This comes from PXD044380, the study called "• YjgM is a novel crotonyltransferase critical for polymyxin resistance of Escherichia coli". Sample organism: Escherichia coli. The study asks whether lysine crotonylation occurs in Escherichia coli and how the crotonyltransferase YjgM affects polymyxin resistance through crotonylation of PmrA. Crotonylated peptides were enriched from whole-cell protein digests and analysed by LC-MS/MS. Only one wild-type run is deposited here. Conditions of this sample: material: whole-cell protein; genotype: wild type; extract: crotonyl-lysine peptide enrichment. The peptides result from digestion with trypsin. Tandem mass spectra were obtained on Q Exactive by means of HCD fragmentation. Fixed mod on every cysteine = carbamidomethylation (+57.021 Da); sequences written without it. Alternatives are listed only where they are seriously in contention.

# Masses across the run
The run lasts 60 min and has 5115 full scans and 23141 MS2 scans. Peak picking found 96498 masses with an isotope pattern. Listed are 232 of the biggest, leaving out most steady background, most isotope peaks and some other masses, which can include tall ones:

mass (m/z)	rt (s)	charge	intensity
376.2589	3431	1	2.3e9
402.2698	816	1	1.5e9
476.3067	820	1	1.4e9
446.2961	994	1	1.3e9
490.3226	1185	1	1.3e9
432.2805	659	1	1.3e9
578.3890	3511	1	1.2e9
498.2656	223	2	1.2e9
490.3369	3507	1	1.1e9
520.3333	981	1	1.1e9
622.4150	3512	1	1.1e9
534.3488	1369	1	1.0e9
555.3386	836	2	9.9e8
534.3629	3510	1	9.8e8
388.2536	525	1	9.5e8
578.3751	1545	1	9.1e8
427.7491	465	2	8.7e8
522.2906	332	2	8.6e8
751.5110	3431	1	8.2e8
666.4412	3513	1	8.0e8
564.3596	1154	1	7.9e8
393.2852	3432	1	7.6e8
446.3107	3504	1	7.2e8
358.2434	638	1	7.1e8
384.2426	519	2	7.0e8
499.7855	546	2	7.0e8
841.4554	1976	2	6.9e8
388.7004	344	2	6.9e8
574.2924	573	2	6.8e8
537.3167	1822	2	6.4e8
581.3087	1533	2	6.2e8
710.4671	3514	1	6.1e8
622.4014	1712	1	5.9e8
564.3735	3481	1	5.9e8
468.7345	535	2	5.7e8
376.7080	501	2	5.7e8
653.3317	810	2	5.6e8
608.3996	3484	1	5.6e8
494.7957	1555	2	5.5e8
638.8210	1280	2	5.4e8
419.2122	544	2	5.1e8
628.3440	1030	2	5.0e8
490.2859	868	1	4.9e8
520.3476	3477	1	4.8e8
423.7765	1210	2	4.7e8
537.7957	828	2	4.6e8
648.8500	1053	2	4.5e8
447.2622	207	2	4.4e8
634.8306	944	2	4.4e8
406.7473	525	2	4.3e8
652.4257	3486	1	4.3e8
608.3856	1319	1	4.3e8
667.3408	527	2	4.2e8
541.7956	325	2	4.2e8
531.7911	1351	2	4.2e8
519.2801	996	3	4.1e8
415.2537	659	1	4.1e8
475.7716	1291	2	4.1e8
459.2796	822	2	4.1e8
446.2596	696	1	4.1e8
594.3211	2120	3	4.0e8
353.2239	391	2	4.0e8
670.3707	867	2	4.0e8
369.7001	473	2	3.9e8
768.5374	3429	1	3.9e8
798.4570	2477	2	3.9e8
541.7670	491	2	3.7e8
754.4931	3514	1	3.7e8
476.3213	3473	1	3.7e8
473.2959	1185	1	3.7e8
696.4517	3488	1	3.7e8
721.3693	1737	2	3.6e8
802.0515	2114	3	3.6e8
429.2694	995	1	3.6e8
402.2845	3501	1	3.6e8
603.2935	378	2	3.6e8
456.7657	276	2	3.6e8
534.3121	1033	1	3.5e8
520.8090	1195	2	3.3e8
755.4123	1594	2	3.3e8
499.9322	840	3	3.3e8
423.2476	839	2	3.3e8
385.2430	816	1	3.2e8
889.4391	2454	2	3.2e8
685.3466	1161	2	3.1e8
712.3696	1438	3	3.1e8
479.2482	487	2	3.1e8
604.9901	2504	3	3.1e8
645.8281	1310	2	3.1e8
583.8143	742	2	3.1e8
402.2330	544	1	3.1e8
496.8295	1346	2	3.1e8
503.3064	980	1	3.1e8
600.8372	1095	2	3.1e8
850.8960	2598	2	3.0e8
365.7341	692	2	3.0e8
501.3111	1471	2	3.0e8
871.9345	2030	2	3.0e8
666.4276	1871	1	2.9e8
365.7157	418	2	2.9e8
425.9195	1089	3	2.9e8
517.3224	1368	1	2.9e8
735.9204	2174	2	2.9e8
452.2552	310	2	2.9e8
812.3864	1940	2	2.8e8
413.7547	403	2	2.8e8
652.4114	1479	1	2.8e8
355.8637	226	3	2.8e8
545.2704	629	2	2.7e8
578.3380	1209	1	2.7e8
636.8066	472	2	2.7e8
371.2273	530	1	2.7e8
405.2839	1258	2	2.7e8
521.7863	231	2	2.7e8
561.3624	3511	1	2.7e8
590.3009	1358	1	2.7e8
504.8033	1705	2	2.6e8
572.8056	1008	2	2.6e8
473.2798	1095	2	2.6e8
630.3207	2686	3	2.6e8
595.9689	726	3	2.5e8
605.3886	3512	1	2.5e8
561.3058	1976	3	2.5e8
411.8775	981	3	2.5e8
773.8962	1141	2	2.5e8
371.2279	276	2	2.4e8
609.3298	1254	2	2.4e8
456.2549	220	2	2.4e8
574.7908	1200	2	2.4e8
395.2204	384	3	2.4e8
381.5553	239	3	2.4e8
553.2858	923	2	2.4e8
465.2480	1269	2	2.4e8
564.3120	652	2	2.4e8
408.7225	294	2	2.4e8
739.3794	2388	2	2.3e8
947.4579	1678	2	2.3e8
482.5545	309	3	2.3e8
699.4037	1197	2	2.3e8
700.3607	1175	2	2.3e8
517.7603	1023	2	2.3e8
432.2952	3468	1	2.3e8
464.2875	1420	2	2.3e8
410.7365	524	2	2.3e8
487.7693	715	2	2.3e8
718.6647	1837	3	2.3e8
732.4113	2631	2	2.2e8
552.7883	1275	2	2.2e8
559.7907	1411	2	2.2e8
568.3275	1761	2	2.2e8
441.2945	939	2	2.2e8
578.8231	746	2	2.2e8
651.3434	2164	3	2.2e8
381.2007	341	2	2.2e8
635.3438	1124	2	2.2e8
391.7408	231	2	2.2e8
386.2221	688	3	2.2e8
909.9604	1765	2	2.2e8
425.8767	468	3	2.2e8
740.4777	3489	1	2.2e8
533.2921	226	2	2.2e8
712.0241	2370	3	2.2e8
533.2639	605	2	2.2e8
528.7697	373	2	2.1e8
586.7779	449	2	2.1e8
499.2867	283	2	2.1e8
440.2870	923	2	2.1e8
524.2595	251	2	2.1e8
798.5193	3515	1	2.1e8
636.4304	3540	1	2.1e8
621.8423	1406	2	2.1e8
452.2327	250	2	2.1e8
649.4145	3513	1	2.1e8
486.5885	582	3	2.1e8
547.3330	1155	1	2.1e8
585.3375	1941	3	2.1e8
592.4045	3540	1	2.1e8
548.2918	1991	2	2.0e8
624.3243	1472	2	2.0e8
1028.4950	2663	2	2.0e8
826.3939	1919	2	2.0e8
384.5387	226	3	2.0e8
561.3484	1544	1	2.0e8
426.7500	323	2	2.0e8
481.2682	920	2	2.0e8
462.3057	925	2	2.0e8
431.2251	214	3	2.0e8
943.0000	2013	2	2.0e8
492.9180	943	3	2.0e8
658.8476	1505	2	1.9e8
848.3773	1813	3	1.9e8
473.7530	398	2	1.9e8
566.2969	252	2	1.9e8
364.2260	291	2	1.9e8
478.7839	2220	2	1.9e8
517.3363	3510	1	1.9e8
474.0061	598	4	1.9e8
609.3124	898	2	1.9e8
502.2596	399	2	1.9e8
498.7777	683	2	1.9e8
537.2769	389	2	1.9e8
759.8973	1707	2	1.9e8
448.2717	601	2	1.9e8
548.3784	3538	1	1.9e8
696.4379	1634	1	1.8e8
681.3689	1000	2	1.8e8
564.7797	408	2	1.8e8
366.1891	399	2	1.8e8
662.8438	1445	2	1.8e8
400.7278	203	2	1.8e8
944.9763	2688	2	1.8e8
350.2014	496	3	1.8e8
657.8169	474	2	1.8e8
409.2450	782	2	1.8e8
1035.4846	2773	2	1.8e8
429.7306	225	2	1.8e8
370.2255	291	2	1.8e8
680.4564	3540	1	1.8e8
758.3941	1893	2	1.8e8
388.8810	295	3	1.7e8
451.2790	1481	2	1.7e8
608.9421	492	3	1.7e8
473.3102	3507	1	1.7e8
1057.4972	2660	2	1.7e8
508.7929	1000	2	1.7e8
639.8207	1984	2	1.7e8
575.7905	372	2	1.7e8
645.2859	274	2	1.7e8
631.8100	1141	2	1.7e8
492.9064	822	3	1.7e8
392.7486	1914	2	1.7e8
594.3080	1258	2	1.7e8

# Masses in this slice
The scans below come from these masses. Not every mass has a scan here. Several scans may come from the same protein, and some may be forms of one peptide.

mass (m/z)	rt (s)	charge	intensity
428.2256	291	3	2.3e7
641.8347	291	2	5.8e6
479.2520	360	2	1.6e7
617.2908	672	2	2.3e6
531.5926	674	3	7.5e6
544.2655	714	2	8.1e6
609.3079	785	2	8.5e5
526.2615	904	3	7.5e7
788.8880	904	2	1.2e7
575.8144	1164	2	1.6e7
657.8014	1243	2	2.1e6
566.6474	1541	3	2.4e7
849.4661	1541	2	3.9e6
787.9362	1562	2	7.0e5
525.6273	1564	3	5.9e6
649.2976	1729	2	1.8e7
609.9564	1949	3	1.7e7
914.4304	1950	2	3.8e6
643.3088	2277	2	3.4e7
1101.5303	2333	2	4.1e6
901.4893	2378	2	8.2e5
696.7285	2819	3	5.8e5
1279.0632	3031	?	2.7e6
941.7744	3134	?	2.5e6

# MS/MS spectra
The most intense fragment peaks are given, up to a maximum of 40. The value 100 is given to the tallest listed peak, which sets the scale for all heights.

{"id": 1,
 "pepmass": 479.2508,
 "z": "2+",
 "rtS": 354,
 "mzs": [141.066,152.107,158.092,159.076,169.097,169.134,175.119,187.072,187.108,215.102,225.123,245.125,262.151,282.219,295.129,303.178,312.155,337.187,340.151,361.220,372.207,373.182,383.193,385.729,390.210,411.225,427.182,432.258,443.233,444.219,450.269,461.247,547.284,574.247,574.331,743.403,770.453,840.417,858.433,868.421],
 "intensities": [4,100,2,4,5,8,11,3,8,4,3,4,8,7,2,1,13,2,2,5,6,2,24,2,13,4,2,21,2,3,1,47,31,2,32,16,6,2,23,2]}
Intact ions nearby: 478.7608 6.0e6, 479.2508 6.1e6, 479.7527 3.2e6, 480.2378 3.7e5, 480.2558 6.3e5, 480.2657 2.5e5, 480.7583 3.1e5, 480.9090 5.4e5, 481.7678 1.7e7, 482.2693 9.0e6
Assignments: 175.119 = y1+; 262.151 = y2+; 361.220 = y3+; 432.258 = y4+; 547.284 = y5+; 743.403 = y6+; 372.207 = y6++; 858.433 = y7+; 215.102 = b2+; 411.225 = b3+; 158.092 = y1-NH3+; 245.125 = y2-NH3+; 840.417 = y7-H2O+; 383.193 = b7-H2O++; 187.108 = a2+; 427.182 = int. DK[Crotonyl]D
Likeliest peptide: VDK[Crotonyl]DAVSR
Conf.: 90%

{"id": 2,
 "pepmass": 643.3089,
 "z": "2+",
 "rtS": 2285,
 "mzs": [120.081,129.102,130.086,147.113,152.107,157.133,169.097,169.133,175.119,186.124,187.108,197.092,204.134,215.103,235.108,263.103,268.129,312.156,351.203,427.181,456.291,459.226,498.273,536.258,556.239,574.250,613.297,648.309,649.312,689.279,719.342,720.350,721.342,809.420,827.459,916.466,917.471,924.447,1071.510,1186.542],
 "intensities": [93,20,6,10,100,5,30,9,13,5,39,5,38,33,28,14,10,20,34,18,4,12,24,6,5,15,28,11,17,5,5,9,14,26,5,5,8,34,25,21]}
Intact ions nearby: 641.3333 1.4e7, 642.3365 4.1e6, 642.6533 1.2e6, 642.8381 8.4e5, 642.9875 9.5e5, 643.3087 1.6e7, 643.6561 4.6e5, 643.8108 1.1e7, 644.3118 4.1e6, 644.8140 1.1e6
Assignments: 147.113 = y1+; 204.134 = y2+; 351.203 = y3+; 498.273 = y4+; 613.297 = y5+; 809.420 = y6+; 924.447 = y7+; 1071.510 = y8+; 536.258 = y8++; 1186.542 = y9+; 215.103 = b2+; 129.102 = y1-H2O+; 130.086 = y1-NH3+; 186.124 = y2-H2O+; 197.092 = b2-H2O+; 187.108 = a2+; 235.108 = int. DF-CO; 263.103 = int. DF; 312.156 = int. DK[Crotonyl]; 427.181 = int. DK[Crotonyl]D; 459.226 = int. FDK[Crotonyl]; 574.250 = int. DFDK[Crotonyl]; 120.081 = F immonium
Likeliest peptide: VDFDK[Crotonyl]DFFGK
Conf.: 99%

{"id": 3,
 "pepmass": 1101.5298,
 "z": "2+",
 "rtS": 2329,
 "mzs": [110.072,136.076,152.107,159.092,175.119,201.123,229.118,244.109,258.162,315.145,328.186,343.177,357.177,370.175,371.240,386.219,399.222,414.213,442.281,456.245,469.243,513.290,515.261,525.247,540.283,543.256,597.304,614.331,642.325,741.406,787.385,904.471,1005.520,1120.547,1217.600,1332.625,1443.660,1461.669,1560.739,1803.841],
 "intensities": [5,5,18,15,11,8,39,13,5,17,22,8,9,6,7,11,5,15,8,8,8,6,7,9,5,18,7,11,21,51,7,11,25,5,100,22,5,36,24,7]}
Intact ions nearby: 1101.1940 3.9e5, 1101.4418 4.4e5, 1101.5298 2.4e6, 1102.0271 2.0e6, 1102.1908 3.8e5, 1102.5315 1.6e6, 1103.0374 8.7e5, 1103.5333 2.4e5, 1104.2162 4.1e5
Assignments: 175.119 = y1+; 371.240 = y2+; 442.281 = y3+; 904.471 = y7+; 1005.520 = y8+; 1120.547 = y9+; 1217.600 = y10+; 1332.625 = y11+; 1560.739 = y13+; 1803.841 = y15+; 229.118 = b2+; 328.186 = b3+; 399.222 = b4+; 456.245 = b5+; 642.325 = b6+; 201.123 = a2+; 614.331 = a6+; 244.109 = int. GW; 315.145 = int. AGW; 343.177 = int. GWV; 357.177 = int. EVAG; 414.213 = int. VAGW; 136.076 = Y immonium; 159.092 = W immonium
Likeliest peptide: VEVAGWVEDPDTYPMAAK[Crotonyl]R
Conf.: 99%

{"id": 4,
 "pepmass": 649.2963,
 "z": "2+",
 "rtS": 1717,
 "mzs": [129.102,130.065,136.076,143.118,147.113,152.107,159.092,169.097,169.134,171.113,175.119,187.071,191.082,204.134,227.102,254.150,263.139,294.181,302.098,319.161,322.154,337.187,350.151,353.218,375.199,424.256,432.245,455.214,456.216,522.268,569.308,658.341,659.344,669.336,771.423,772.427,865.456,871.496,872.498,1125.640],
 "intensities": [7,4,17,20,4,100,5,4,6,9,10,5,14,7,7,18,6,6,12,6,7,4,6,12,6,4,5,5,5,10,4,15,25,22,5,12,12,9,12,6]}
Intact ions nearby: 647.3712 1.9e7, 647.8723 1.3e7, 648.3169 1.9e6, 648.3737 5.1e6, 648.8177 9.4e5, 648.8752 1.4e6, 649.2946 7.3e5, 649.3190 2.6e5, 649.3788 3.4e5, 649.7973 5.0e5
Assignments: 175.119 = y1+; 375.199 = y3+; 522.268 = y4+; 669.336 = y5+; 865.456 = y6+; 187.071 = b2+; 302.098 = b3+
Likeliest peptide: ADDMK[Crotonyl]FFAER
Conf.: 99%

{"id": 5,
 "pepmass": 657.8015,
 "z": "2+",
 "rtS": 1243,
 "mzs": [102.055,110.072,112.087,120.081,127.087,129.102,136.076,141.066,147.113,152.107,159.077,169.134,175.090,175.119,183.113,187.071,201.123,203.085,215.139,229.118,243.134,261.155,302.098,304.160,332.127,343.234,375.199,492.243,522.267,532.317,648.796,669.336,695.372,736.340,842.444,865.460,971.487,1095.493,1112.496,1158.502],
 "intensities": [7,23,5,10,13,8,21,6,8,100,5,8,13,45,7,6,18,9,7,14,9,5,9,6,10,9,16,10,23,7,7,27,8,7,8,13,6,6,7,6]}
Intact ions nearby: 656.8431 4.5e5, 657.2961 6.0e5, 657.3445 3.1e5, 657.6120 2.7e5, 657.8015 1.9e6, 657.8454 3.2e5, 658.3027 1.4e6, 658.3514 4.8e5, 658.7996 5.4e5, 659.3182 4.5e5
Assignments: 175.119 = y1+; 304.160 = y2+; 375.199 = y3+; 522.267 = y4+; 669.336 = y5+; 865.460 = y6+; 187.071 = b2+; 302.098 = b3+; 159.077 = a2+; 102.055 = E immonium; 112.087 = R-NH3 immonium; 120.081 = F immonium
Likeliest peptide: ADDM[Oxidation]K[Crotonyl]FFAER with an M+1 precursor
Conf.: 90%

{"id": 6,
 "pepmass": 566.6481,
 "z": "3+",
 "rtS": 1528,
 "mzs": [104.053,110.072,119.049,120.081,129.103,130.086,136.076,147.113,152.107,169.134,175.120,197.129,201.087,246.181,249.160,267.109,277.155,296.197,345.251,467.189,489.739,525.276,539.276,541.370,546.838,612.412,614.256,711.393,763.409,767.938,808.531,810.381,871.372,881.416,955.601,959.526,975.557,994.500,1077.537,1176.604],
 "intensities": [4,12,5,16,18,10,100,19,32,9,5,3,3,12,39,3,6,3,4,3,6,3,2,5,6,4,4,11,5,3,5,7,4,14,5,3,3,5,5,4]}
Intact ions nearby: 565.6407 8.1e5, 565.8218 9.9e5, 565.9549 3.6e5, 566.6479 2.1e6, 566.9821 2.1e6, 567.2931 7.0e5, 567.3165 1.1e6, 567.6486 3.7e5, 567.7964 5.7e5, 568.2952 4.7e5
Assignments: 147.113 = y1+; 246.181 = y2+; 345.251 = y3+; 541.370 = y5+; 612.412 = y6+; 808.531 = y7+; 955.601 = y8+; 546.838 = y9++; 711.393 = y12++; 767.938 = y13++; 277.155 = b2+; 129.103 = y1-H2O+; 130.086 = y1-NH3+; 249.160 = a2+; 169.134 = int. PV-CO; 197.129 = int. PV; 201.087 = int. AE; 267.109 = int. EH; 296.197 = int. PVV; 467.189 = int. AEEH; 110.072 = H immonium; 120.081 = F immonium; 136.076 = Y immonium
Likeliest peptide: YLAEEHFK[Crotonyl]APVVVK
Conf.: 99%

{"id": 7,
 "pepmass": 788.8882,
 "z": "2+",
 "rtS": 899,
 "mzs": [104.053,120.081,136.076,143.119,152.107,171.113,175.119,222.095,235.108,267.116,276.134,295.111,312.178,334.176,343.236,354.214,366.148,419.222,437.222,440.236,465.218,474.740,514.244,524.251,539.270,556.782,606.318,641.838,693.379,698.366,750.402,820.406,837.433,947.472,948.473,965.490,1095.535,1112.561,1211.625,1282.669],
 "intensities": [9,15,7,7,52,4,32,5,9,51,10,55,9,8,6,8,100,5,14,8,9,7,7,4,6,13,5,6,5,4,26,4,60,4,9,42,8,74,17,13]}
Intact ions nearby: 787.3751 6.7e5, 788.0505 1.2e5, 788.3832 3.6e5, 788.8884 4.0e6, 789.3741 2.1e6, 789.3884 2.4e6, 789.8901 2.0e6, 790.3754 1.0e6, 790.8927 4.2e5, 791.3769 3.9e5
Assignments: 175.119 = y1+; 312.178 = y2+; 440.236 = y3+; 693.379 = y5+; 750.402 = y6+; 837.433 = y7+; 419.222 = y7++; 965.490 = y8+; 1112.561 = y9+; 556.782 = y9++; 1211.625 = y10+; 606.318 = y10++; 1282.669 = y11+; 641.838 = y11++; 295.111 = b2+; 366.148 = b3+; 465.218 = b4+; 820.406 = y7-NH3+; 948.473 = y8-NH3+; 474.740 = y8-NH3++; 1095.535 = y9-NH3+; 267.116 = a2+; 437.222 = a4+; 143.119 = int. AV-CO; 171.113 = int. AV; 235.108 = int. YA; 276.134 = int. FQ; 334.176 = int. YAV; 104.053 = M immonium; 120.081 = F immonium; 136.076 = Y immonium
Likeliest peptide: MYAVFQSGGK[Crotonyl]QHR
Conf.: 99%

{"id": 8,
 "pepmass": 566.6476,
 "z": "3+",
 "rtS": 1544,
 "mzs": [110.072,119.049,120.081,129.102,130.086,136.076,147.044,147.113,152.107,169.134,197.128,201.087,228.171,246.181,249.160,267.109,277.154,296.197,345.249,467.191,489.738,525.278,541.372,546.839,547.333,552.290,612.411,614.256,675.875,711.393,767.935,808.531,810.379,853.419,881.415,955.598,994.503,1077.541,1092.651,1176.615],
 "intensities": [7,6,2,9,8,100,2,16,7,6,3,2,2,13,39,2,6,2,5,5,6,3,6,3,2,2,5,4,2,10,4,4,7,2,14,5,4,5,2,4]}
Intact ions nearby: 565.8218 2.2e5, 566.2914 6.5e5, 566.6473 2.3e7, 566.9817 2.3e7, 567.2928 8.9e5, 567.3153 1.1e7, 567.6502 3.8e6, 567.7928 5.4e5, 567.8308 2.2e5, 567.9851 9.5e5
Same precursor as scan 6 and at about the same time. Shared peaks include that scan's y2+, y3+, y5+, y6+, y7+, y8+, y12++ and y13++.
Assignments: 147.113 = y1+; 246.181 = y2+; 345.249 = y3+; 541.372 = y5+; 612.411 = y6+; 808.531 = y7+; 955.598 = y8+; 1092.651 = y9+; 675.875 = y11++; 711.393 = y12++; 767.935 = y13++; 277.154 = b2+; 129.102 = y1-H2O+; 130.086 = y1-NH3+; 228.171 = y2-H2O+; 249.160 = a2+; 169.134 = int. PV-CO; 197.128 = int. PV; 201.087 = int. AE; 267.109 = int. EH; 296.197 = int. PVV; 467.191 = int. AEEH; 552.290 = int. HFK[Crotonyl]A; 110.072 = H immonium; 120.081 = F immonium; 136.076 = Y immonium
Likeliest peptide: YLAEEHFK[Crotonyl]APVVVK
Conf.: 99%

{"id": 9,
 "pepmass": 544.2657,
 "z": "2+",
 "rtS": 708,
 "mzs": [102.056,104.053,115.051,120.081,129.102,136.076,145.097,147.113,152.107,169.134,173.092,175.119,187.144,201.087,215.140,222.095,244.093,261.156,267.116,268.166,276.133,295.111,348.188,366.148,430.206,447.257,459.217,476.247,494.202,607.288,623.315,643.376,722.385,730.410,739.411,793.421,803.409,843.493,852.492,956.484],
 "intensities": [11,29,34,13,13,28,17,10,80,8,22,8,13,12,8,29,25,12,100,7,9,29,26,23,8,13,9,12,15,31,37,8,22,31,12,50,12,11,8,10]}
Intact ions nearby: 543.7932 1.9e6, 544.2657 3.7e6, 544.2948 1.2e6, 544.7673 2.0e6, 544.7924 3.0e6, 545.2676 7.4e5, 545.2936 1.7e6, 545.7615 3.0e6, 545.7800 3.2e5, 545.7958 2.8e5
Compared with scan 7, this peptide measures about 489.24 Da lighter. Shared peaks include scan 7's b2+ and b3+. Shifted by that mass: that scan's y6+ to 261.156 (y3+ here), y7+ to 348.188 (y4+ here), y8+ to 476.247 (y5+ here), y9+ to 623.315 (y6+ here), y10+ to 722.385 (y7+ here).
Assignments: 147.113 = y1+; 261.156 = y3+; 348.188 = y4+; 476.247 = y5+; 623.315 = y6+; 722.385 = y7+; 793.421 = y8+; 956.484 = y9+; 295.111 = b2+; 366.148 = b3+; 129.102 = y1-H2O+; 459.217 = y5-NH3+; 267.116 = a2+; 115.051 = int. GG; 276.133 = int. FQ; 104.053 = M immonium; 120.081 = F immonium; 136.076 = Y immonium
Likeliest peptide: MYAVFQSGGK
Conf.: 99%

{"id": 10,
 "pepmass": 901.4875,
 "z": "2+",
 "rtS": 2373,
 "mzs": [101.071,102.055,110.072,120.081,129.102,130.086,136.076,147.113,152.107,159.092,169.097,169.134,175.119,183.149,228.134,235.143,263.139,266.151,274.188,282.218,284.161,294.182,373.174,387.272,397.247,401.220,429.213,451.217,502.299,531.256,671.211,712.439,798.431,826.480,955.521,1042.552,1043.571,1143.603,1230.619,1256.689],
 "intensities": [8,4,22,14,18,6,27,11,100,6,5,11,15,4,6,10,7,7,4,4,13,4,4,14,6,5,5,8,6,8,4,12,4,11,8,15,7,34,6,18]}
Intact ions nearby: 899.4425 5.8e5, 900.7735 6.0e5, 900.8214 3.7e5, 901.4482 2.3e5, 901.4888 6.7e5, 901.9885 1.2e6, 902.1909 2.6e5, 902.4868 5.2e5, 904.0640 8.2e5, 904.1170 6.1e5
Assignments: 175.119 = y1+; 274.188 = y2+; 387.272 = y3+; 502.299 = y4+; 712.439 = y6+; 826.480 = y7+; 955.521 = y8+; 1042.552 = y9+; 1143.603 = y10+; 1256.689 = y11+; 263.139 = b2+; 235.143 = a2+; 397.247 = int. SK[Crotonyl]L; 102.055 = E immonium; 136.076 = Y immonium
Likeliest peptide: VYSK[Crotonyl]LTSENPIDLVR
Conf.: 99%

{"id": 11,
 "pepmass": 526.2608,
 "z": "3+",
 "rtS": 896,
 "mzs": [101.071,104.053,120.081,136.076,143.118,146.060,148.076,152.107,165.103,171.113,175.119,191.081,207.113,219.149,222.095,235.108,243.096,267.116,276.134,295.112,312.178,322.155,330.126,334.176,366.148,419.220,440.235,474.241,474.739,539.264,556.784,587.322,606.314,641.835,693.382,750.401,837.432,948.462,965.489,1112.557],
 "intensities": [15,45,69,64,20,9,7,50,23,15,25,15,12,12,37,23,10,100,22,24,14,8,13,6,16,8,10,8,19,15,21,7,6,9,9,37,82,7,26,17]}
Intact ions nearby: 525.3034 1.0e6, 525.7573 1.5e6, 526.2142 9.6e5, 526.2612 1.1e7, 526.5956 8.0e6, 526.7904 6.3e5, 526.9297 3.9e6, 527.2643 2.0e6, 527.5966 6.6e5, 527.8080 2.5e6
Same neutral mass as scan 7, in a different charge state and at about the same time. Shared peaks include scan 7's y6+, y7+, y7++, y8+, y9+, y9++, y10++ and y11++.
Assignments: 175.119 = y1+; 312.178 = y2+; 440.235 = y3+; 693.382 = y5+; 750.401 = y6+; 837.432 = y7+; 419.220 = y7++; 965.489 = y8+; 1112.557 = y9+; 556.784 = y9++; 606.314 = y10++; 641.835 = y11++; 295.112 = b2+; 366.148 = b3+; 948.462 = y8-NH3+; 474.241 = y8-H2O++; 474.739 = y8-NH3++; 267.116 = a2+; 143.118 = int. AV-CO; 171.113 = int. AV; 207.113 = int. YA-CO; 235.108 = int. YA; 276.134 = int. FQ; 334.176 = int. YAV; 101.071 = Q immonium; 104.053 = M immonium; 120.081 = F immonium; 136.076 = Y immonium
Likeliest peptide: MYAVFQSGGK[Crotonyl]QHR
Conf.: 99%

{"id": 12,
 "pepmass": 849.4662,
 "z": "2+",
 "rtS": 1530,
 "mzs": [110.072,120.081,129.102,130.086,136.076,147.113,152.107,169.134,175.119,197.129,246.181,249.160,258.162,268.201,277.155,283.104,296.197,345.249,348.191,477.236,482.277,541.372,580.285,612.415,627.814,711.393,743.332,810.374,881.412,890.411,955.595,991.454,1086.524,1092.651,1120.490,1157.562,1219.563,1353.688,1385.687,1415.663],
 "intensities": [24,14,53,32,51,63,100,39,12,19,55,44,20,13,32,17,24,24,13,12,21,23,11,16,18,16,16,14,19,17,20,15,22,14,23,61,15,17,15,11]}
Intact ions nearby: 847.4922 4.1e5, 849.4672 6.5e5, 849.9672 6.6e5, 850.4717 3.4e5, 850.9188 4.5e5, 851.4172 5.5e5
The same neutral mass as scan 8, in a different charge state and at about the same time. The peaks in common include scan 8's y1+, y2+, y3+, y5+, y6+, y8+, y9+ and y12++.
Assignments: 147.113 = y1+; 246.181 = y2+; 345.249 = y3+; 541.372 = y5+; 612.415 = y6+; 955.595 = y8+; 1092.651 = y9+; 711.393 = y12++; 277.155 = b2+; 348.191 = b3+; 477.236 = b4+; 743.332 = b6+; 890.411 = b7+; 1086.524 = b8+; 1157.562 = b9+; 627.814 = b10++; 1353.688 = b11+; 129.102 = y1-H2O+; 130.086 = y1-NH3+; 249.160 = a2+; 169.134 = int. PV-CO; 197.129 = int. PV; 296.197 = int. PVV; 110.072 = H immonium; 120.081 = F immonium; 136.076 = Y immonium
Likeliest peptide: YLAEEHFK[Crotonyl]APVVVK
Conf.: 99%

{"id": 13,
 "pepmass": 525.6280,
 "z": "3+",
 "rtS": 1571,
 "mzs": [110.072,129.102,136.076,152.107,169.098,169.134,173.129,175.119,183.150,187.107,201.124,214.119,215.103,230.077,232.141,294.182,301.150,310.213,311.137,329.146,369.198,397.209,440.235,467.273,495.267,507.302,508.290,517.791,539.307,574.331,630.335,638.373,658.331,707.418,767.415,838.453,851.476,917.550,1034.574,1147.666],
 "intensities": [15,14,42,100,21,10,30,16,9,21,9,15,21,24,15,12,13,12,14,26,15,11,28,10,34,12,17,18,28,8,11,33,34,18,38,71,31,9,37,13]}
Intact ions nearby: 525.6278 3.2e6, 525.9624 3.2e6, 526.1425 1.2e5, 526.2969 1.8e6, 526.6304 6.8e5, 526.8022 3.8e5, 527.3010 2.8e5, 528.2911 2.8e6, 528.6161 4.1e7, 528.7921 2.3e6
Assignments: 175.119 = y1+; 232.141 = y2+; 369.198 = y3+; 440.235 = y4+; 539.307 = y5+; 638.373 = y6+; 767.415 = y7+; 838.453 = y8+; 1034.574 = y9+; 517.791 = y9++; 1147.666 = y10+; 574.331 = y10++; 215.103 = b2+; 329.146 = b4+; 311.137 = b4-H2O+; 187.107 = a2+; 301.150 = a4+; 214.119 = int. GGV; 230.077 = int. DGG; 310.213 = int. IK[Crotonyl]; 397.209 = int. K[Crotonyl]AE; 110.072 = H immonium
Likeliest peptide: VDGGVIK[Crotonyl]AEVVAHGR
Conf.: 90%

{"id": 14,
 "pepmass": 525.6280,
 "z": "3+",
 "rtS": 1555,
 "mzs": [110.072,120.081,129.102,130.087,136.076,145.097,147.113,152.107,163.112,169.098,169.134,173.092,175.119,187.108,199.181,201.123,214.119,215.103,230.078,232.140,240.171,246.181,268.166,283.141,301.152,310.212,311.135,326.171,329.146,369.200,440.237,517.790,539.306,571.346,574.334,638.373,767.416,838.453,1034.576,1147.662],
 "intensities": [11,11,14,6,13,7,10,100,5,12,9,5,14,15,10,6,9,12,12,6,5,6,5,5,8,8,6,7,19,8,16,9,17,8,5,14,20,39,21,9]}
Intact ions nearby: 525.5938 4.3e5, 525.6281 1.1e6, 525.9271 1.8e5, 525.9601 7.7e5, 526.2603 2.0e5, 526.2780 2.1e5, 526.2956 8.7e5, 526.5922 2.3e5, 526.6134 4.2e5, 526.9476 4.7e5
The same precursor as scan 13 and at about the same time. The peaks in common include that scan's y5+, y6+, y7+, y8+, y9+, y9++, y10+ and y10++.
Assignments: 175.119 = y1+; 232.140 = y2+; 369.200 = y3+; 440.237 = y4+; 539.306 = y5+; 638.373 = y6+; 767.416 = y7+; 838.453 = y8+; 1034.576 = y9+; 517.790 = y9++; 1147.662 = y10+; 574.334 = y10++; 215.103 = b2+; 329.146 = b4+; 311.135 = b4-H2O+; 187.108 = a2+; 301.152 = a4+; 214.119 = int. GGV; 230.078 = int. DGG; 240.171 = int. K[Crotonyl]A-CO; 268.166 = int. K[Crotonyl]A; 310.212 = int. IK[Crotonyl]; 110.072 = H immonium
Likeliest peptide: VDGGVIK[Crotonyl]AEVVAHGR
Conf.: 90%

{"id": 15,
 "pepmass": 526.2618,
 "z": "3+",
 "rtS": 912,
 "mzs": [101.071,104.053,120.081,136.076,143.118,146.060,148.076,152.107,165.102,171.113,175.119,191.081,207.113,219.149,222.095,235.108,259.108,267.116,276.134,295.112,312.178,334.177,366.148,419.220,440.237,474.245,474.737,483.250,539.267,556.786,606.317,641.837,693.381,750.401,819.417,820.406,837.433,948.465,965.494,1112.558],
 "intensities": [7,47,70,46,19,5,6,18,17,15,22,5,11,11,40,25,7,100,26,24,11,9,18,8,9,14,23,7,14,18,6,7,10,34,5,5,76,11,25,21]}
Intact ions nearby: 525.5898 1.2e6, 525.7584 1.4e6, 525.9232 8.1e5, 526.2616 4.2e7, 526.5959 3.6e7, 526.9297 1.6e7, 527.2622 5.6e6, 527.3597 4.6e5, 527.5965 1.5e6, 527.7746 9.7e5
Same neutral mass as scan 7, at another charge and at about the same time. The peaks in common include that scan's y6+, y7+, y7++, y8+, y9+, y9++, y10++ and y11++.
Assignments: 175.119 = y1+; 312.178 = y2+; 440.237 = y3+; 693.381 = y5+; 750.401 = y6+; 837.433 = y7+; 419.220 = y7++; 965.494 = y8+; 483.250 = y8++; 1112.558 = y9+; 556.786 = y9++; 606.317 = y10++; 641.837 = y11++; 295.112 = b2+; 366.148 = b3+; 819.417 = y7-H2O+; 820.406 = y7-NH3+; 948.465 = y8-NH3+; 474.245 = y8-H2O++; 474.737 = y8-NH3++; 267.116 = a2+; 143.118 = int. AV-CO; 171.113 = int. AV; 207.113 = int. YA-CO; 235.108 = int. YA; 276.134 = int. FQ; 334.177 = int. YAV; 101.071 = Q immonium; 104.053 = M immonium; 120.081 = F immonium; 136.076 = Y immonium
Likeliest peptide: MYAVFQSGGK[Crotonyl]QHR
Conf.: 99%

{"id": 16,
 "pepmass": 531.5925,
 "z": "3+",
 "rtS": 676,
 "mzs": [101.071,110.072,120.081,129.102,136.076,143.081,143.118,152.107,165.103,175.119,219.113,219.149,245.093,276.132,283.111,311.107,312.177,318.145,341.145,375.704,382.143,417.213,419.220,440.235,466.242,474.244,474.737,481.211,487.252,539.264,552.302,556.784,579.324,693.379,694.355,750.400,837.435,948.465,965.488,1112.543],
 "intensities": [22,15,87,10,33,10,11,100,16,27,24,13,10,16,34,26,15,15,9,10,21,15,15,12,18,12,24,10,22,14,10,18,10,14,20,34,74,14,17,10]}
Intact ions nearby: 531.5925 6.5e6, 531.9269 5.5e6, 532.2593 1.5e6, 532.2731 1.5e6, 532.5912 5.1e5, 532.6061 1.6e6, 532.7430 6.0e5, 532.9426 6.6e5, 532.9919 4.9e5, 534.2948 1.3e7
Relative to scan 15, this peptide measures about 15.99 Da heavier. Recurring here: that scan's y2+, y3+, y5+, y6+, y7+, y7++, y8+ and y9++. Moved by the same mass: that scan's b2+ to 311.107, b3+ to 382.143.
Assignments: 175.119 = y1+; 312.177 = y2+; 440.235 = y3+; 693.379 = y5+; 750.400 = y6+; 375.704 = y6++; 837.435 = y7+; 419.220 = y7++; 965.488 = y8+; 556.784 = y9++; 311.107 = b2+; 382.143 = b3+; 481.211 = b4+; 948.465 = y8-NH3+; 474.244 = y8-H2O++; 474.737 = y8-NH3++; 318.145 = b3-CH4SO+; 417.213 = b4-CH4SO+; 283.111 = a2+; 101.071 = Q immonium; 110.072 = H immonium; 120.081 = F immonium; 136.076 = Y immonium
Likeliest peptide: M[Oxidation]YAVFQSGGK[Crotonyl]QHR
Conf.: 99%

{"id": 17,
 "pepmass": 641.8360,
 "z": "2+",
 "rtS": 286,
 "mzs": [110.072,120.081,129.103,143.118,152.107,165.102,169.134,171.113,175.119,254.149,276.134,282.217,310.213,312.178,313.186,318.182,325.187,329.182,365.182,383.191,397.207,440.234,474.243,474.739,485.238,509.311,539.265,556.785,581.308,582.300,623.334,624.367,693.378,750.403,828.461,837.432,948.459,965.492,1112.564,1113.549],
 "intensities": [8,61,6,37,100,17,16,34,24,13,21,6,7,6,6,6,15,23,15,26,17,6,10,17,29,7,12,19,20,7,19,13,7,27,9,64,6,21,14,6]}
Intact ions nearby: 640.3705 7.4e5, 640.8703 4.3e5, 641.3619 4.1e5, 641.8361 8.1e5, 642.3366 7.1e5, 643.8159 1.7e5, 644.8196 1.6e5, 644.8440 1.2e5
Compared with scan 11, this peptide measures about 294.10 Da lighter. The peaks in common include that scan's y2+, y3+, y5+, y6+, y7+, y8+, y9+ and y9++.
Assignments: 175.119 = y1+; 312.178 = y2+; 440.234 = y3+; 693.378 = y5+; 750.403 = y6+; 837.432 = y7+; 965.492 = y8+; 1112.564 = y9+; 556.785 = y9++; 171.113 = b2+; 318.182 = b3+; 948.459 = y8-NH3+; 474.243 = y8-H2O++; 474.739 = y8-NH3++; 143.118 = a2+; 254.149 = int. GK[Crotonyl]; 276.134 = int. FQ; 325.187 = int. K[Crotonyl]Q; 110.072 = H immonium; 120.081 = F immonium
Likeliest peptide: AVFQSGGK[Crotonyl]QHR
Conf.: 90%

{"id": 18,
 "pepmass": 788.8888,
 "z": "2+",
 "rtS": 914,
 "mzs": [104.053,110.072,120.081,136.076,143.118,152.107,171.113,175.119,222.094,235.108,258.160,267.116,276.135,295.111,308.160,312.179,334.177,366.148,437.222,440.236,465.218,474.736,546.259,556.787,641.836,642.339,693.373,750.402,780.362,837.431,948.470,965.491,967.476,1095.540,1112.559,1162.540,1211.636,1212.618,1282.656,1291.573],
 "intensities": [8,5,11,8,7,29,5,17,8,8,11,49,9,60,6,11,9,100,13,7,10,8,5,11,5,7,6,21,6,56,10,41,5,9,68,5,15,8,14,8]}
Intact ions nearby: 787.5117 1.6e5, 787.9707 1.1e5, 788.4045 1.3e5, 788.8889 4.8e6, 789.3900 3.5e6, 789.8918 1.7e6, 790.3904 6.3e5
Same neutral mass as scan 15, at another charge and at about the same time. Shared peaks include scan 15's y3+, y5+, y6+, y7+, y8+, y9+, y9++ and y11++.
Assignments: 175.119 = y1+; 312.179 = y2+; 440.236 = y3+; 693.373 = y5+; 750.402 = y6+; 837.431 = y7+; 965.491 = y8+; 1112.559 = y9+; 556.787 = y9++; 1211.636 = y10+; 1282.656 = y11+; 641.836 = y11++; 295.111 = b2+; 366.148 = b3+; 465.218 = b4+; 948.470 = y8-NH3+; 474.736 = y8-NH3++; 1095.540 = y9-NH3+; 267.116 = a2+; 437.222 = a4+; 143.118 = int. AV-CO; 171.113 = int. AV; 235.108 = int. YA; 276.135 = int. FQ; 334.177 = int. YAV; 104.053 = M immonium; 110.072 = H immonium; 120.081 = F immonium; 136.076 = Y immonium; 642.339 = y11++ M+1
Likeliest peptide: MYAVFQSGGK[Crotonyl]QHR
Conf.: 99%

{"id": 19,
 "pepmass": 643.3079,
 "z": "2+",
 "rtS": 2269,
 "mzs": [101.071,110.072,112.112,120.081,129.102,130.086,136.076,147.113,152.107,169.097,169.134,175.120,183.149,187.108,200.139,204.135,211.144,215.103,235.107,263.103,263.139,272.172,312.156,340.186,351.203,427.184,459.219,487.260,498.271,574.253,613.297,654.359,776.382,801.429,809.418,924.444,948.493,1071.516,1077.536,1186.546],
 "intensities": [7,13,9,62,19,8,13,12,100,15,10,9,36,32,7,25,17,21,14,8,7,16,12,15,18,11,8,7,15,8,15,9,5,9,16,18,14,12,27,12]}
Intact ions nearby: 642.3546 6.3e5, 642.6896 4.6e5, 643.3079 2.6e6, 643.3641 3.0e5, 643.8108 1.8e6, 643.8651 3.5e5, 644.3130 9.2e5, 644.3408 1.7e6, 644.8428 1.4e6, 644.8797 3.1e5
Same precursor as scan 2 and at about the same time. The peaks in common include that scan's y2+, y3+, y4+, y5+, y6+, y7+, y8+ and y9+.
Assignments: 147.113 = y1+; 204.135 = y2+; 351.203 = y3+; 498.271 = y4+; 613.297 = y5+; 809.418 = y6+; 924.444 = y7+; 1071.516 = y8+; 1186.546 = y9+; 215.103 = b2+; 129.102 = y1-H2O+; 130.086 = y1-NH3+; 187.108 = a2+; 427.184 = int. DK[Crotonyl]D; 574.253 = int. DFDK[Crotonyl]; 120.081 = F immonium
Likeliest peptide: VDFDK[Crotonyl]DFFGK
Conf.: 99%

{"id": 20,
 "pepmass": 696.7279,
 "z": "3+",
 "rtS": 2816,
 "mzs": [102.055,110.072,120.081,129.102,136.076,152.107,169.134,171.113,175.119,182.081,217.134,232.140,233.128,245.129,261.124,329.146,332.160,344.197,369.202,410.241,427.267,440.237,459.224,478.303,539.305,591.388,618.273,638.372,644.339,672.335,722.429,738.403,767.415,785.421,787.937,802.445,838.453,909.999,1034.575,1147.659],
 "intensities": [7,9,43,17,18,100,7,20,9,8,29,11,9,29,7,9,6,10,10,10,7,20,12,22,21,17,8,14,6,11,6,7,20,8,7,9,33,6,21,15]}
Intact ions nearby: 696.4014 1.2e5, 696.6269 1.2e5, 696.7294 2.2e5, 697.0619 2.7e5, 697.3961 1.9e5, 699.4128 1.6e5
Relative to scan 13, this peptide measures about 513.30 Da heavier. The peaks in common include that scan's y3+, y4+, y5+, y6+, y7+, y8+, y9+ and y10+.
Assignments: 175.119 = y1+; 232.140 = y2+; 369.202 = y3+; 440.237 = y4+; 539.305 = y5+; 638.372 = y6+; 767.415 = y7+; 838.453 = y8+; 1034.575 = y9+; 1147.659 = y10+; 738.403 = y14++; 787.937 = y15++; 909.999 = y17++; 171.113 = b2+; 785.421 = b8+; 217.134 = int. PF-CO; 245.129 = int. PF; 329.146 = int. VDGG; 344.197 = int. VPF; 459.224 = int. PFVD; 102.055 = E immonium; 110.072 = H immonium; 120.081 = F immonium
Likeliest peptide: IGVPFVDGGVIK[Crotonyl]AEVVAHGR
Conf.: 99%

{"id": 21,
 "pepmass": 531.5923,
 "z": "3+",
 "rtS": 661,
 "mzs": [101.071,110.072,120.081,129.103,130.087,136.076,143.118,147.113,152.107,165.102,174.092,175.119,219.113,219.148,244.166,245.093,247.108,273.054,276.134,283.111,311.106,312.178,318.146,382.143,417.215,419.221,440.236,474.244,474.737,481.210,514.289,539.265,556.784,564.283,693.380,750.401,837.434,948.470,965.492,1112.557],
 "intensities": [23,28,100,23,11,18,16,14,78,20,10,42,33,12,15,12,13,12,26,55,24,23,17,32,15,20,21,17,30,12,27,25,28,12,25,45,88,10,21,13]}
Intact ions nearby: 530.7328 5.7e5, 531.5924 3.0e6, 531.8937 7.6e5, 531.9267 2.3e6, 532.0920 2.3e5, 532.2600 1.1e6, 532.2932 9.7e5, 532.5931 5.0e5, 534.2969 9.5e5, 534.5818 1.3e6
Same precursor as scan 16 and at about the same time. The peaks in common include that scan's y2+, y3+, y5+, y6+, y7+, y7++, y8+ and y9++.
Assignments: 175.119 = y1+; 312.178 = y2+; 440.236 = y3+; 693.380 = y5+; 750.401 = y6+; 837.434 = y7+; 419.221 = y7++; 965.492 = y8+; 1112.557 = y9+; 556.784 = y9++; 311.106 = b2+; 382.143 = b3+; 481.210 = b4+; 948.470 = y8-NH3+; 474.244 = y8-H2O++; 474.737 = y8-NH3++; 247.108 = b2-CH4SO+; 318.146 = b3-CH4SO+; 417.215 = b4-CH4SO+; 564.283 = b5-CH4SO+; 283.111 = a2+; 276.134 = int. FQ; 101.071 = Q immonium; 110.072 = H immonium; 120.081 = F immonium; 136.076 = Y immonium
Likeliest peptide: M[Oxidation]YAVFQSGGK[Crotonyl]QHR
Conf.: 99%

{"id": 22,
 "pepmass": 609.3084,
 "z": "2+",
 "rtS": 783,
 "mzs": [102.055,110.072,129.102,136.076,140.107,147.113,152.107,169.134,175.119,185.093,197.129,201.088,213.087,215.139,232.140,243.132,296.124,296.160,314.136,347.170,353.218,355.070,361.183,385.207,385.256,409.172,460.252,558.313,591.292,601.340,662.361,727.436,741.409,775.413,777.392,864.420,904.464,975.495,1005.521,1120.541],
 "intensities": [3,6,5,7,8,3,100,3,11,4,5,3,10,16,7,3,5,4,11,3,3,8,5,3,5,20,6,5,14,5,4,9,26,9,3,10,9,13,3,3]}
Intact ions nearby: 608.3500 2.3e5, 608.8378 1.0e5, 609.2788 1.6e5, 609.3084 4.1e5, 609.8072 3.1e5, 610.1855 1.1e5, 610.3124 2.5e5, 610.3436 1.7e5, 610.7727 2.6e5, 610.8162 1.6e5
Compared with scan 3, this peptide measures about 984.44 Da lighter. Shared peaks include that scan's y1+, y7+, y8+ and y9+.
Assignments: 175.119 = y1+; 741.409 = y6+; 904.464 = y7+; 1005.521 = y8+; 1120.541 = y9+; 213.087 = b2+; 314.136 = b3+; 296.124 = b3-H2O+; 185.093 = a2+; 136.076 = Y immonium
Likeliest peptide: PDTYPMAAK[Crotonyl]R
Conf.: 90%

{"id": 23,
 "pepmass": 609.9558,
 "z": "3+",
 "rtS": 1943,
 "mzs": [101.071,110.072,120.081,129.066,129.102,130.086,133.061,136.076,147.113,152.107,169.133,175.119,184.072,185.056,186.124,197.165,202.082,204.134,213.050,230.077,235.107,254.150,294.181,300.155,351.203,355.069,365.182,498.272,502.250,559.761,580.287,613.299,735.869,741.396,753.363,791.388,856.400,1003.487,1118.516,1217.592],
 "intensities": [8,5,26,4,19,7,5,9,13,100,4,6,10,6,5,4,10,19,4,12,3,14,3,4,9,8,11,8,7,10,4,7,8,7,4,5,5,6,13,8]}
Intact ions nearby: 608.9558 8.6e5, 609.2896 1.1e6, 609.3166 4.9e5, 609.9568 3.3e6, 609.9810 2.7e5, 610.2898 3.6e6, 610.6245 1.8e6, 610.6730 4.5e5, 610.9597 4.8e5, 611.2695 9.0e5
Against scan 2, this peptide measures about 542.24 Da heavier. Recurring here: scan 2's y1+, y2+, y3+, y4+ and y5+.
Assignments: 147.113 = y1+; 204.134 = y2+; 351.203 = y3+; 498.272 = y4+; 613.299 = y5+; 741.396 = y6+; 1003.487 = y8+; 502.250 = y8++; 1118.516 = y9+; 559.761 = y9++; 1217.592 = y10+; 735.869 = y12++; 230.077 = b2+; 129.102 = y1-H2O+; 130.086 = y1-NH3+; 186.124 = y2-H2O+; 791.388 = y13-NH3++; 213.050 = b2-NH3+; 202.082 = a2+; 254.150 = int. GK[Crotonyl]; 101.071 = Q immonium; 120.081 = F immonium
Likeliest peptide: NDQGK[Crotonyl]VDFDKDFFGK
Conf.: 99%

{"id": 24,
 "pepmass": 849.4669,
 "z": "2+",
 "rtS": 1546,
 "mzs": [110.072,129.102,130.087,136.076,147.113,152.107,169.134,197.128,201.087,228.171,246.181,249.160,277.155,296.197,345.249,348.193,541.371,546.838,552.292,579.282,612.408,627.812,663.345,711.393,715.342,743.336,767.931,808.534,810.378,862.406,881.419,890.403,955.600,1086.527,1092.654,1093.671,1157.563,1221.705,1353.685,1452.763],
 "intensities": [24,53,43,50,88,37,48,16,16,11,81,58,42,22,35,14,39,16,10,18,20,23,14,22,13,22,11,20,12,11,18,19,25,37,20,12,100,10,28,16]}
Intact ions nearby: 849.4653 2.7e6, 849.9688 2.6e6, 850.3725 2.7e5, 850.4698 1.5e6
Same precursor as scan 12 and at about the same time. Shared peaks include that scan's y1+, y2+, y3+, y5+, y6+, y8+, y9+ and y12++.
Assignments: 147.113 = y1+; 246.181 = y2+; 345.249 = y3+; 541.371 = y5+; 612.408 = y6+; 808.534 = y7+; 955.600 = y8+; 1092.654 = y9+; 1221.705 = y10+; 711.393 = y12++; 767.931 = y13++; 277.155 = b2+; 348.193 = b3+; 743.336 = b6+; 890.403 = b7+; 1086.527 = b8+; 1157.563 = b9+; 579.282 = b9++; 627.812 = b10++; 1353.685 = b11+; 1452.763 = b12+; 129.102 = y1-H2O+; 130.087 = y1-NH3+; 228.171 = y2-H2O+; 249.160 = a2+; 715.342 = a6+; 862.406 = a7+; 169.134 = int. PV-CO; 197.128 = int. PV; 201.087 = int. AE; 296.197 = int. PVV; 552.292 = int. HFK[Crotonyl]A; 110.072 = H immonium; 136.076 = Y immonium
Likeliest peptide: YLAEEHFK[Crotonyl]APVVVK
Conf.: 99%

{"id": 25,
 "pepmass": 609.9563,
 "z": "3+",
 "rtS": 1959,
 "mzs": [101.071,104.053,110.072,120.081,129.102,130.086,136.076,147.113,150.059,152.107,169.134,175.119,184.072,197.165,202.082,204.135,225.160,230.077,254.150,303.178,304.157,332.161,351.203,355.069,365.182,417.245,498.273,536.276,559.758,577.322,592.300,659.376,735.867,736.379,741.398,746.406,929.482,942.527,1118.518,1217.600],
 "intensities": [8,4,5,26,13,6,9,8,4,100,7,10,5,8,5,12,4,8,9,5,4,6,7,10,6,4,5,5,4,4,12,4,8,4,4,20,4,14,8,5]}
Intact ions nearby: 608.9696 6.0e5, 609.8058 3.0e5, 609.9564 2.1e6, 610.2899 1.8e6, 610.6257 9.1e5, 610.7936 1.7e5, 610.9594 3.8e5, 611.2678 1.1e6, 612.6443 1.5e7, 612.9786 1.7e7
Same precursor as scan 23 and at about the same time. Shared peaks include that scan's y1+, y2+, y3+, y4+, y6+, y9+, y9++ and y12++.
Assignments: 147.113 = y1+; 204.135 = y2+; 351.203 = y3+; 498.273 = y4+; 741.398 = y6+; 1118.518 = y9+; 559.758 = y9++; 735.867 = y12++; 230.077 = b2+; 129.102 = y1-H2O+; 130.086 = y1-NH3+; 202.082 = a2+; 101.071 = Q immonium; 120.081 = F immonium
Likeliest peptide: NDQGK[Crotonyl]VDFDKDFFGK
Conf.: 99%

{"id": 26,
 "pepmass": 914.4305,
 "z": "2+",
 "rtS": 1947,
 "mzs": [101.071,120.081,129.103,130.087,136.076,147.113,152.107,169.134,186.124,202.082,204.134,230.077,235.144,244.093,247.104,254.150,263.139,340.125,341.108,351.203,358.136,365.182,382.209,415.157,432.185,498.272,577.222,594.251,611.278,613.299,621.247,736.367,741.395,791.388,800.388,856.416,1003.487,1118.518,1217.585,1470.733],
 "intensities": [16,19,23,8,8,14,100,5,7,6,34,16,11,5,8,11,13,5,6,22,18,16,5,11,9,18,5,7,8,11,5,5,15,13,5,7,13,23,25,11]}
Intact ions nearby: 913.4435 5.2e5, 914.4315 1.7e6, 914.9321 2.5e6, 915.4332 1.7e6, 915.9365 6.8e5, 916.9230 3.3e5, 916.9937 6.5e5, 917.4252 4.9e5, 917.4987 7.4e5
The same neutral mass as scan 25, in a different charge state and at about the same time. The peaks in common include scan 25's b2+, y1+, y2+, y3+, y4+, y6+ and y9+.
Assignments: 147.113 = y1+; 204.134 = y2+; 351.203 = y3+; 498.272 = y4+; 613.299 = y5+; 741.395 = y6+; 856.416 = y7+; 1003.487 = y8+; 1118.518 = y9+; 1217.585 = y10+; 1470.733 = y12+; 230.077 = b2+; 358.136 = b3+; 415.157 = b4+; 611.278 = b5+; 129.103 = y1-H2O+; 130.087 = y1-NH3+; 186.124 = y2-H2O+; 791.388 = y13-NH3++; 340.125 = b3-H2O+; 341.108 = b3-NH3+; 594.251 = b5-NH3+; 202.082 = a2+; 244.093 = int. DQ; 254.150 = int. GK[Crotonyl]; 382.209 = int. QGK[Crotonyl]; 101.071 = Q immonium; 120.081 = F immonium
Likeliest peptide: NDQGK[Crotonyl]VDFDKDFFGK
Conf.: 99%

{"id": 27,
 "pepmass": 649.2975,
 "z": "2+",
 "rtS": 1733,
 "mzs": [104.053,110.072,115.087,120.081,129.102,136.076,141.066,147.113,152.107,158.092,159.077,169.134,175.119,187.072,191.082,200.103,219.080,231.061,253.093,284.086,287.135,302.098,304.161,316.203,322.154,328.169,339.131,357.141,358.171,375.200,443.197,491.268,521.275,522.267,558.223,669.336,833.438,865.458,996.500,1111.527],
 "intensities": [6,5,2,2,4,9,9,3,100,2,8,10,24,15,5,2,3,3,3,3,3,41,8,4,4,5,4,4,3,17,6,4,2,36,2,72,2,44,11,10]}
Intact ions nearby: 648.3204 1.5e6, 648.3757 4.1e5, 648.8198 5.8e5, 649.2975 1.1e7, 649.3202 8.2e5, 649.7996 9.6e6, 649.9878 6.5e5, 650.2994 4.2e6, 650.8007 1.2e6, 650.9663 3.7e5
The same precursor as scan 4 and at about the same time. The peaks in common include scan 4's b2+, b3+, y1+, y3+, y4+, y5+ and y6+.
Assignments: 175.119 = y1+; 304.161 = y2+; 375.200 = y3+; 522.267 = y4+; 669.336 = y5+; 865.458 = y6+; 996.500 = y7+; 1111.527 = y8+; 187.072 = b2+; 302.098 = b3+; 158.092 = y1-NH3+; 287.135 = y2-NH3+; 358.171 = y3-NH3+; 284.086 = b3-H2O+; 159.077 = a2+; 231.061 = int. DD; 328.169 = int. MK[Crotonyl]; 443.197 = int. DMK[Crotonyl]; 491.268 = int. K[Crotonyl]FF; 558.223 = int. DDMK[Crotonyl]; 104.053 = M immonium; 120.081 = F immonium
Likeliest peptide: ADDMK[Crotonyl]FFAER
Conf.: 99%

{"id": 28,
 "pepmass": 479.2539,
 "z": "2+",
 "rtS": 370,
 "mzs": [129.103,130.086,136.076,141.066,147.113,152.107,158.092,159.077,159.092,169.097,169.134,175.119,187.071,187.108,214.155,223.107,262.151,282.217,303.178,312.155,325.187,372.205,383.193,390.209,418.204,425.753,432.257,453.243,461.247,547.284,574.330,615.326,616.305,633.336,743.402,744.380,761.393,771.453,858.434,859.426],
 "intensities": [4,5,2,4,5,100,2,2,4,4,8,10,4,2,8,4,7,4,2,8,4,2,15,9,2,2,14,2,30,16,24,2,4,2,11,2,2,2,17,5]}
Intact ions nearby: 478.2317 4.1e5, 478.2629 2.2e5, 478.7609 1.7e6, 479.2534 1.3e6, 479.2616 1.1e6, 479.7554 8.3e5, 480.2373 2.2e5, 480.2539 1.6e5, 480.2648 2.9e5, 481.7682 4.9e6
The same precursor as scan 1 and at about the same time. Shared peaks include that scan's y1+, y2+, y4+, y5+, y6+, y6++ and y7+.
Assignments: 175.119 = y1+; 262.151 = y2+; 432.257 = y4+; 547.284 = y5+; 743.402 = y6+; 372.205 = y6++; 858.434 = y7+; 158.092 = y1-NH3+; 383.193 = b7-H2O++; 187.108 = a2+
Likeliest peptide: VDK[Crotonyl]DAVSR
Conf.: 99%

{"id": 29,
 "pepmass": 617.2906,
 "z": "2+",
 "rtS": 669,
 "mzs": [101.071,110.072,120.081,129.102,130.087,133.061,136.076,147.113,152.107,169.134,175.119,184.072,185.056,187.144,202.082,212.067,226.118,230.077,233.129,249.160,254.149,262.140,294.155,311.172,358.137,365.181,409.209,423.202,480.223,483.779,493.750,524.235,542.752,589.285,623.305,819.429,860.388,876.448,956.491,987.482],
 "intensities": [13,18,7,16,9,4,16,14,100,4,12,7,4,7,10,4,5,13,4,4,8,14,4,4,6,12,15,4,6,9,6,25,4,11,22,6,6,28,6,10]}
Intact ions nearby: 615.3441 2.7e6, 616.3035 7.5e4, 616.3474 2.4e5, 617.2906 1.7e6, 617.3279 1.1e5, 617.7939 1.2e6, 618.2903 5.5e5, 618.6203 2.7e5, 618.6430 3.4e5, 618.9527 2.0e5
Against scan 23, this peptide measures about 594.28 Da lighter. The peaks in common include scan 23's b2+ and y1+. Moved by the same mass: that scan's y8+ to 409.209 (y3+ here), y9+ to 524.235 (y4+ here), y10+ to 623.305 (y5+ here).
Assignments: 147.113 = y1+; 262.140 = y2+; 409.209 = y3+; 524.235 = y4+; 623.305 = y5+; 819.429 = y6+; 876.448 = y7+; 230.077 = b2+; 358.137 = b3+; 129.102 = y1-H2O+; 130.087 = y1-NH3+; 987.482 = y8-NH3+; 493.750 = y8-H2O++; 212.067 = b2-H2O+; 202.082 = a2+; 101.071 = Q immonium; 120.081 = F immonium
Likeliest peptide: NDQGK[Crotonyl]VDFDK
Conf.: 99%

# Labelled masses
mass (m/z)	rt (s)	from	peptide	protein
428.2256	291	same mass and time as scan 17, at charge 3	AVFQSGGK[Crotonyl]QHR	rplU
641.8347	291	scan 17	AVFQSGGK[Crotonyl]QHR	rplU
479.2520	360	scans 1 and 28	VDK[Crotonyl]DAVSR	asnS
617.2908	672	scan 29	NDQGK[Crotonyl]VDFDK	asnS
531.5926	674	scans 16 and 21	M[Oxidation]YAVFQSGGK[Crotonyl]QHR	rplU
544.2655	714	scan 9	MYAVFQSGGK	rplU
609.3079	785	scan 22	PDTYPMAAK[Crotonyl]R	asnS
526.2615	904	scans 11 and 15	MYAVFQSGGK[Crotonyl]QHR	rplU
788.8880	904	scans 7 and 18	MYAVFQSGGK[Crotonyl]QHR	rplU
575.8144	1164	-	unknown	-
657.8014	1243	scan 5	ADDM[Oxidation]K[Crotonyl]FFAER with an M+1 precursor	asnS
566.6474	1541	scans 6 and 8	YLAEEHFK[Crotonyl]APVVVK	asnS
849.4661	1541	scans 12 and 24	YLAEEHFK[Crotonyl]APVVVK	asnS
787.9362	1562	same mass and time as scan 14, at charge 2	VDGGVIK[Crotonyl]AEVVAHGR	rplU
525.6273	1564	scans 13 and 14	VDGGVIK[Crotonyl]AEVVAHGR	rplU
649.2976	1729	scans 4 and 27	ADDMK[Crotonyl]FFAER	asnS
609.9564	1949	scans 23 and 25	NDQGK[Crotonyl]VDFDKDFFGK	asnS
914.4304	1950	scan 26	NDQGK[Crotonyl]VDFDKDFFGK	asnS
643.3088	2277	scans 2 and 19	VDFDK[Crotonyl]DFFGK	asnS
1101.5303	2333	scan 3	VEVAGWVEDPDTYPMAAK[Crotonyl]R	asnS
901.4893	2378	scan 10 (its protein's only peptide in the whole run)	VYSK[Crotonyl]LTSENPIDLVR	fbaB (rests on one peptide)
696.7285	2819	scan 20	IGVPFVDGGVIK[Crotonyl]AEVVAHGR	rplU
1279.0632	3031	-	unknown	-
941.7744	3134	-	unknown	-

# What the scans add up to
- Scans 1, 2, 3, 4, 5, 6, 8, 12, 19, 22, 23, 24, 25, 26, 27, 28 and 29: 8 peptides of Asparagine--tRNA ligase (asnS, P58694). These scans cover residues 97-115, 190-204, 282-299 and 344-357 of its 466 residues.
- Scans 7, 9, 11, 13, 14, 15, 16, 17, 18, 20 and 21: 5 peptides of Large ribosomal subunit protein bL21 (rplU, P0AG49). These scans cover residues 1-13 and 49-68 of its 103 residues.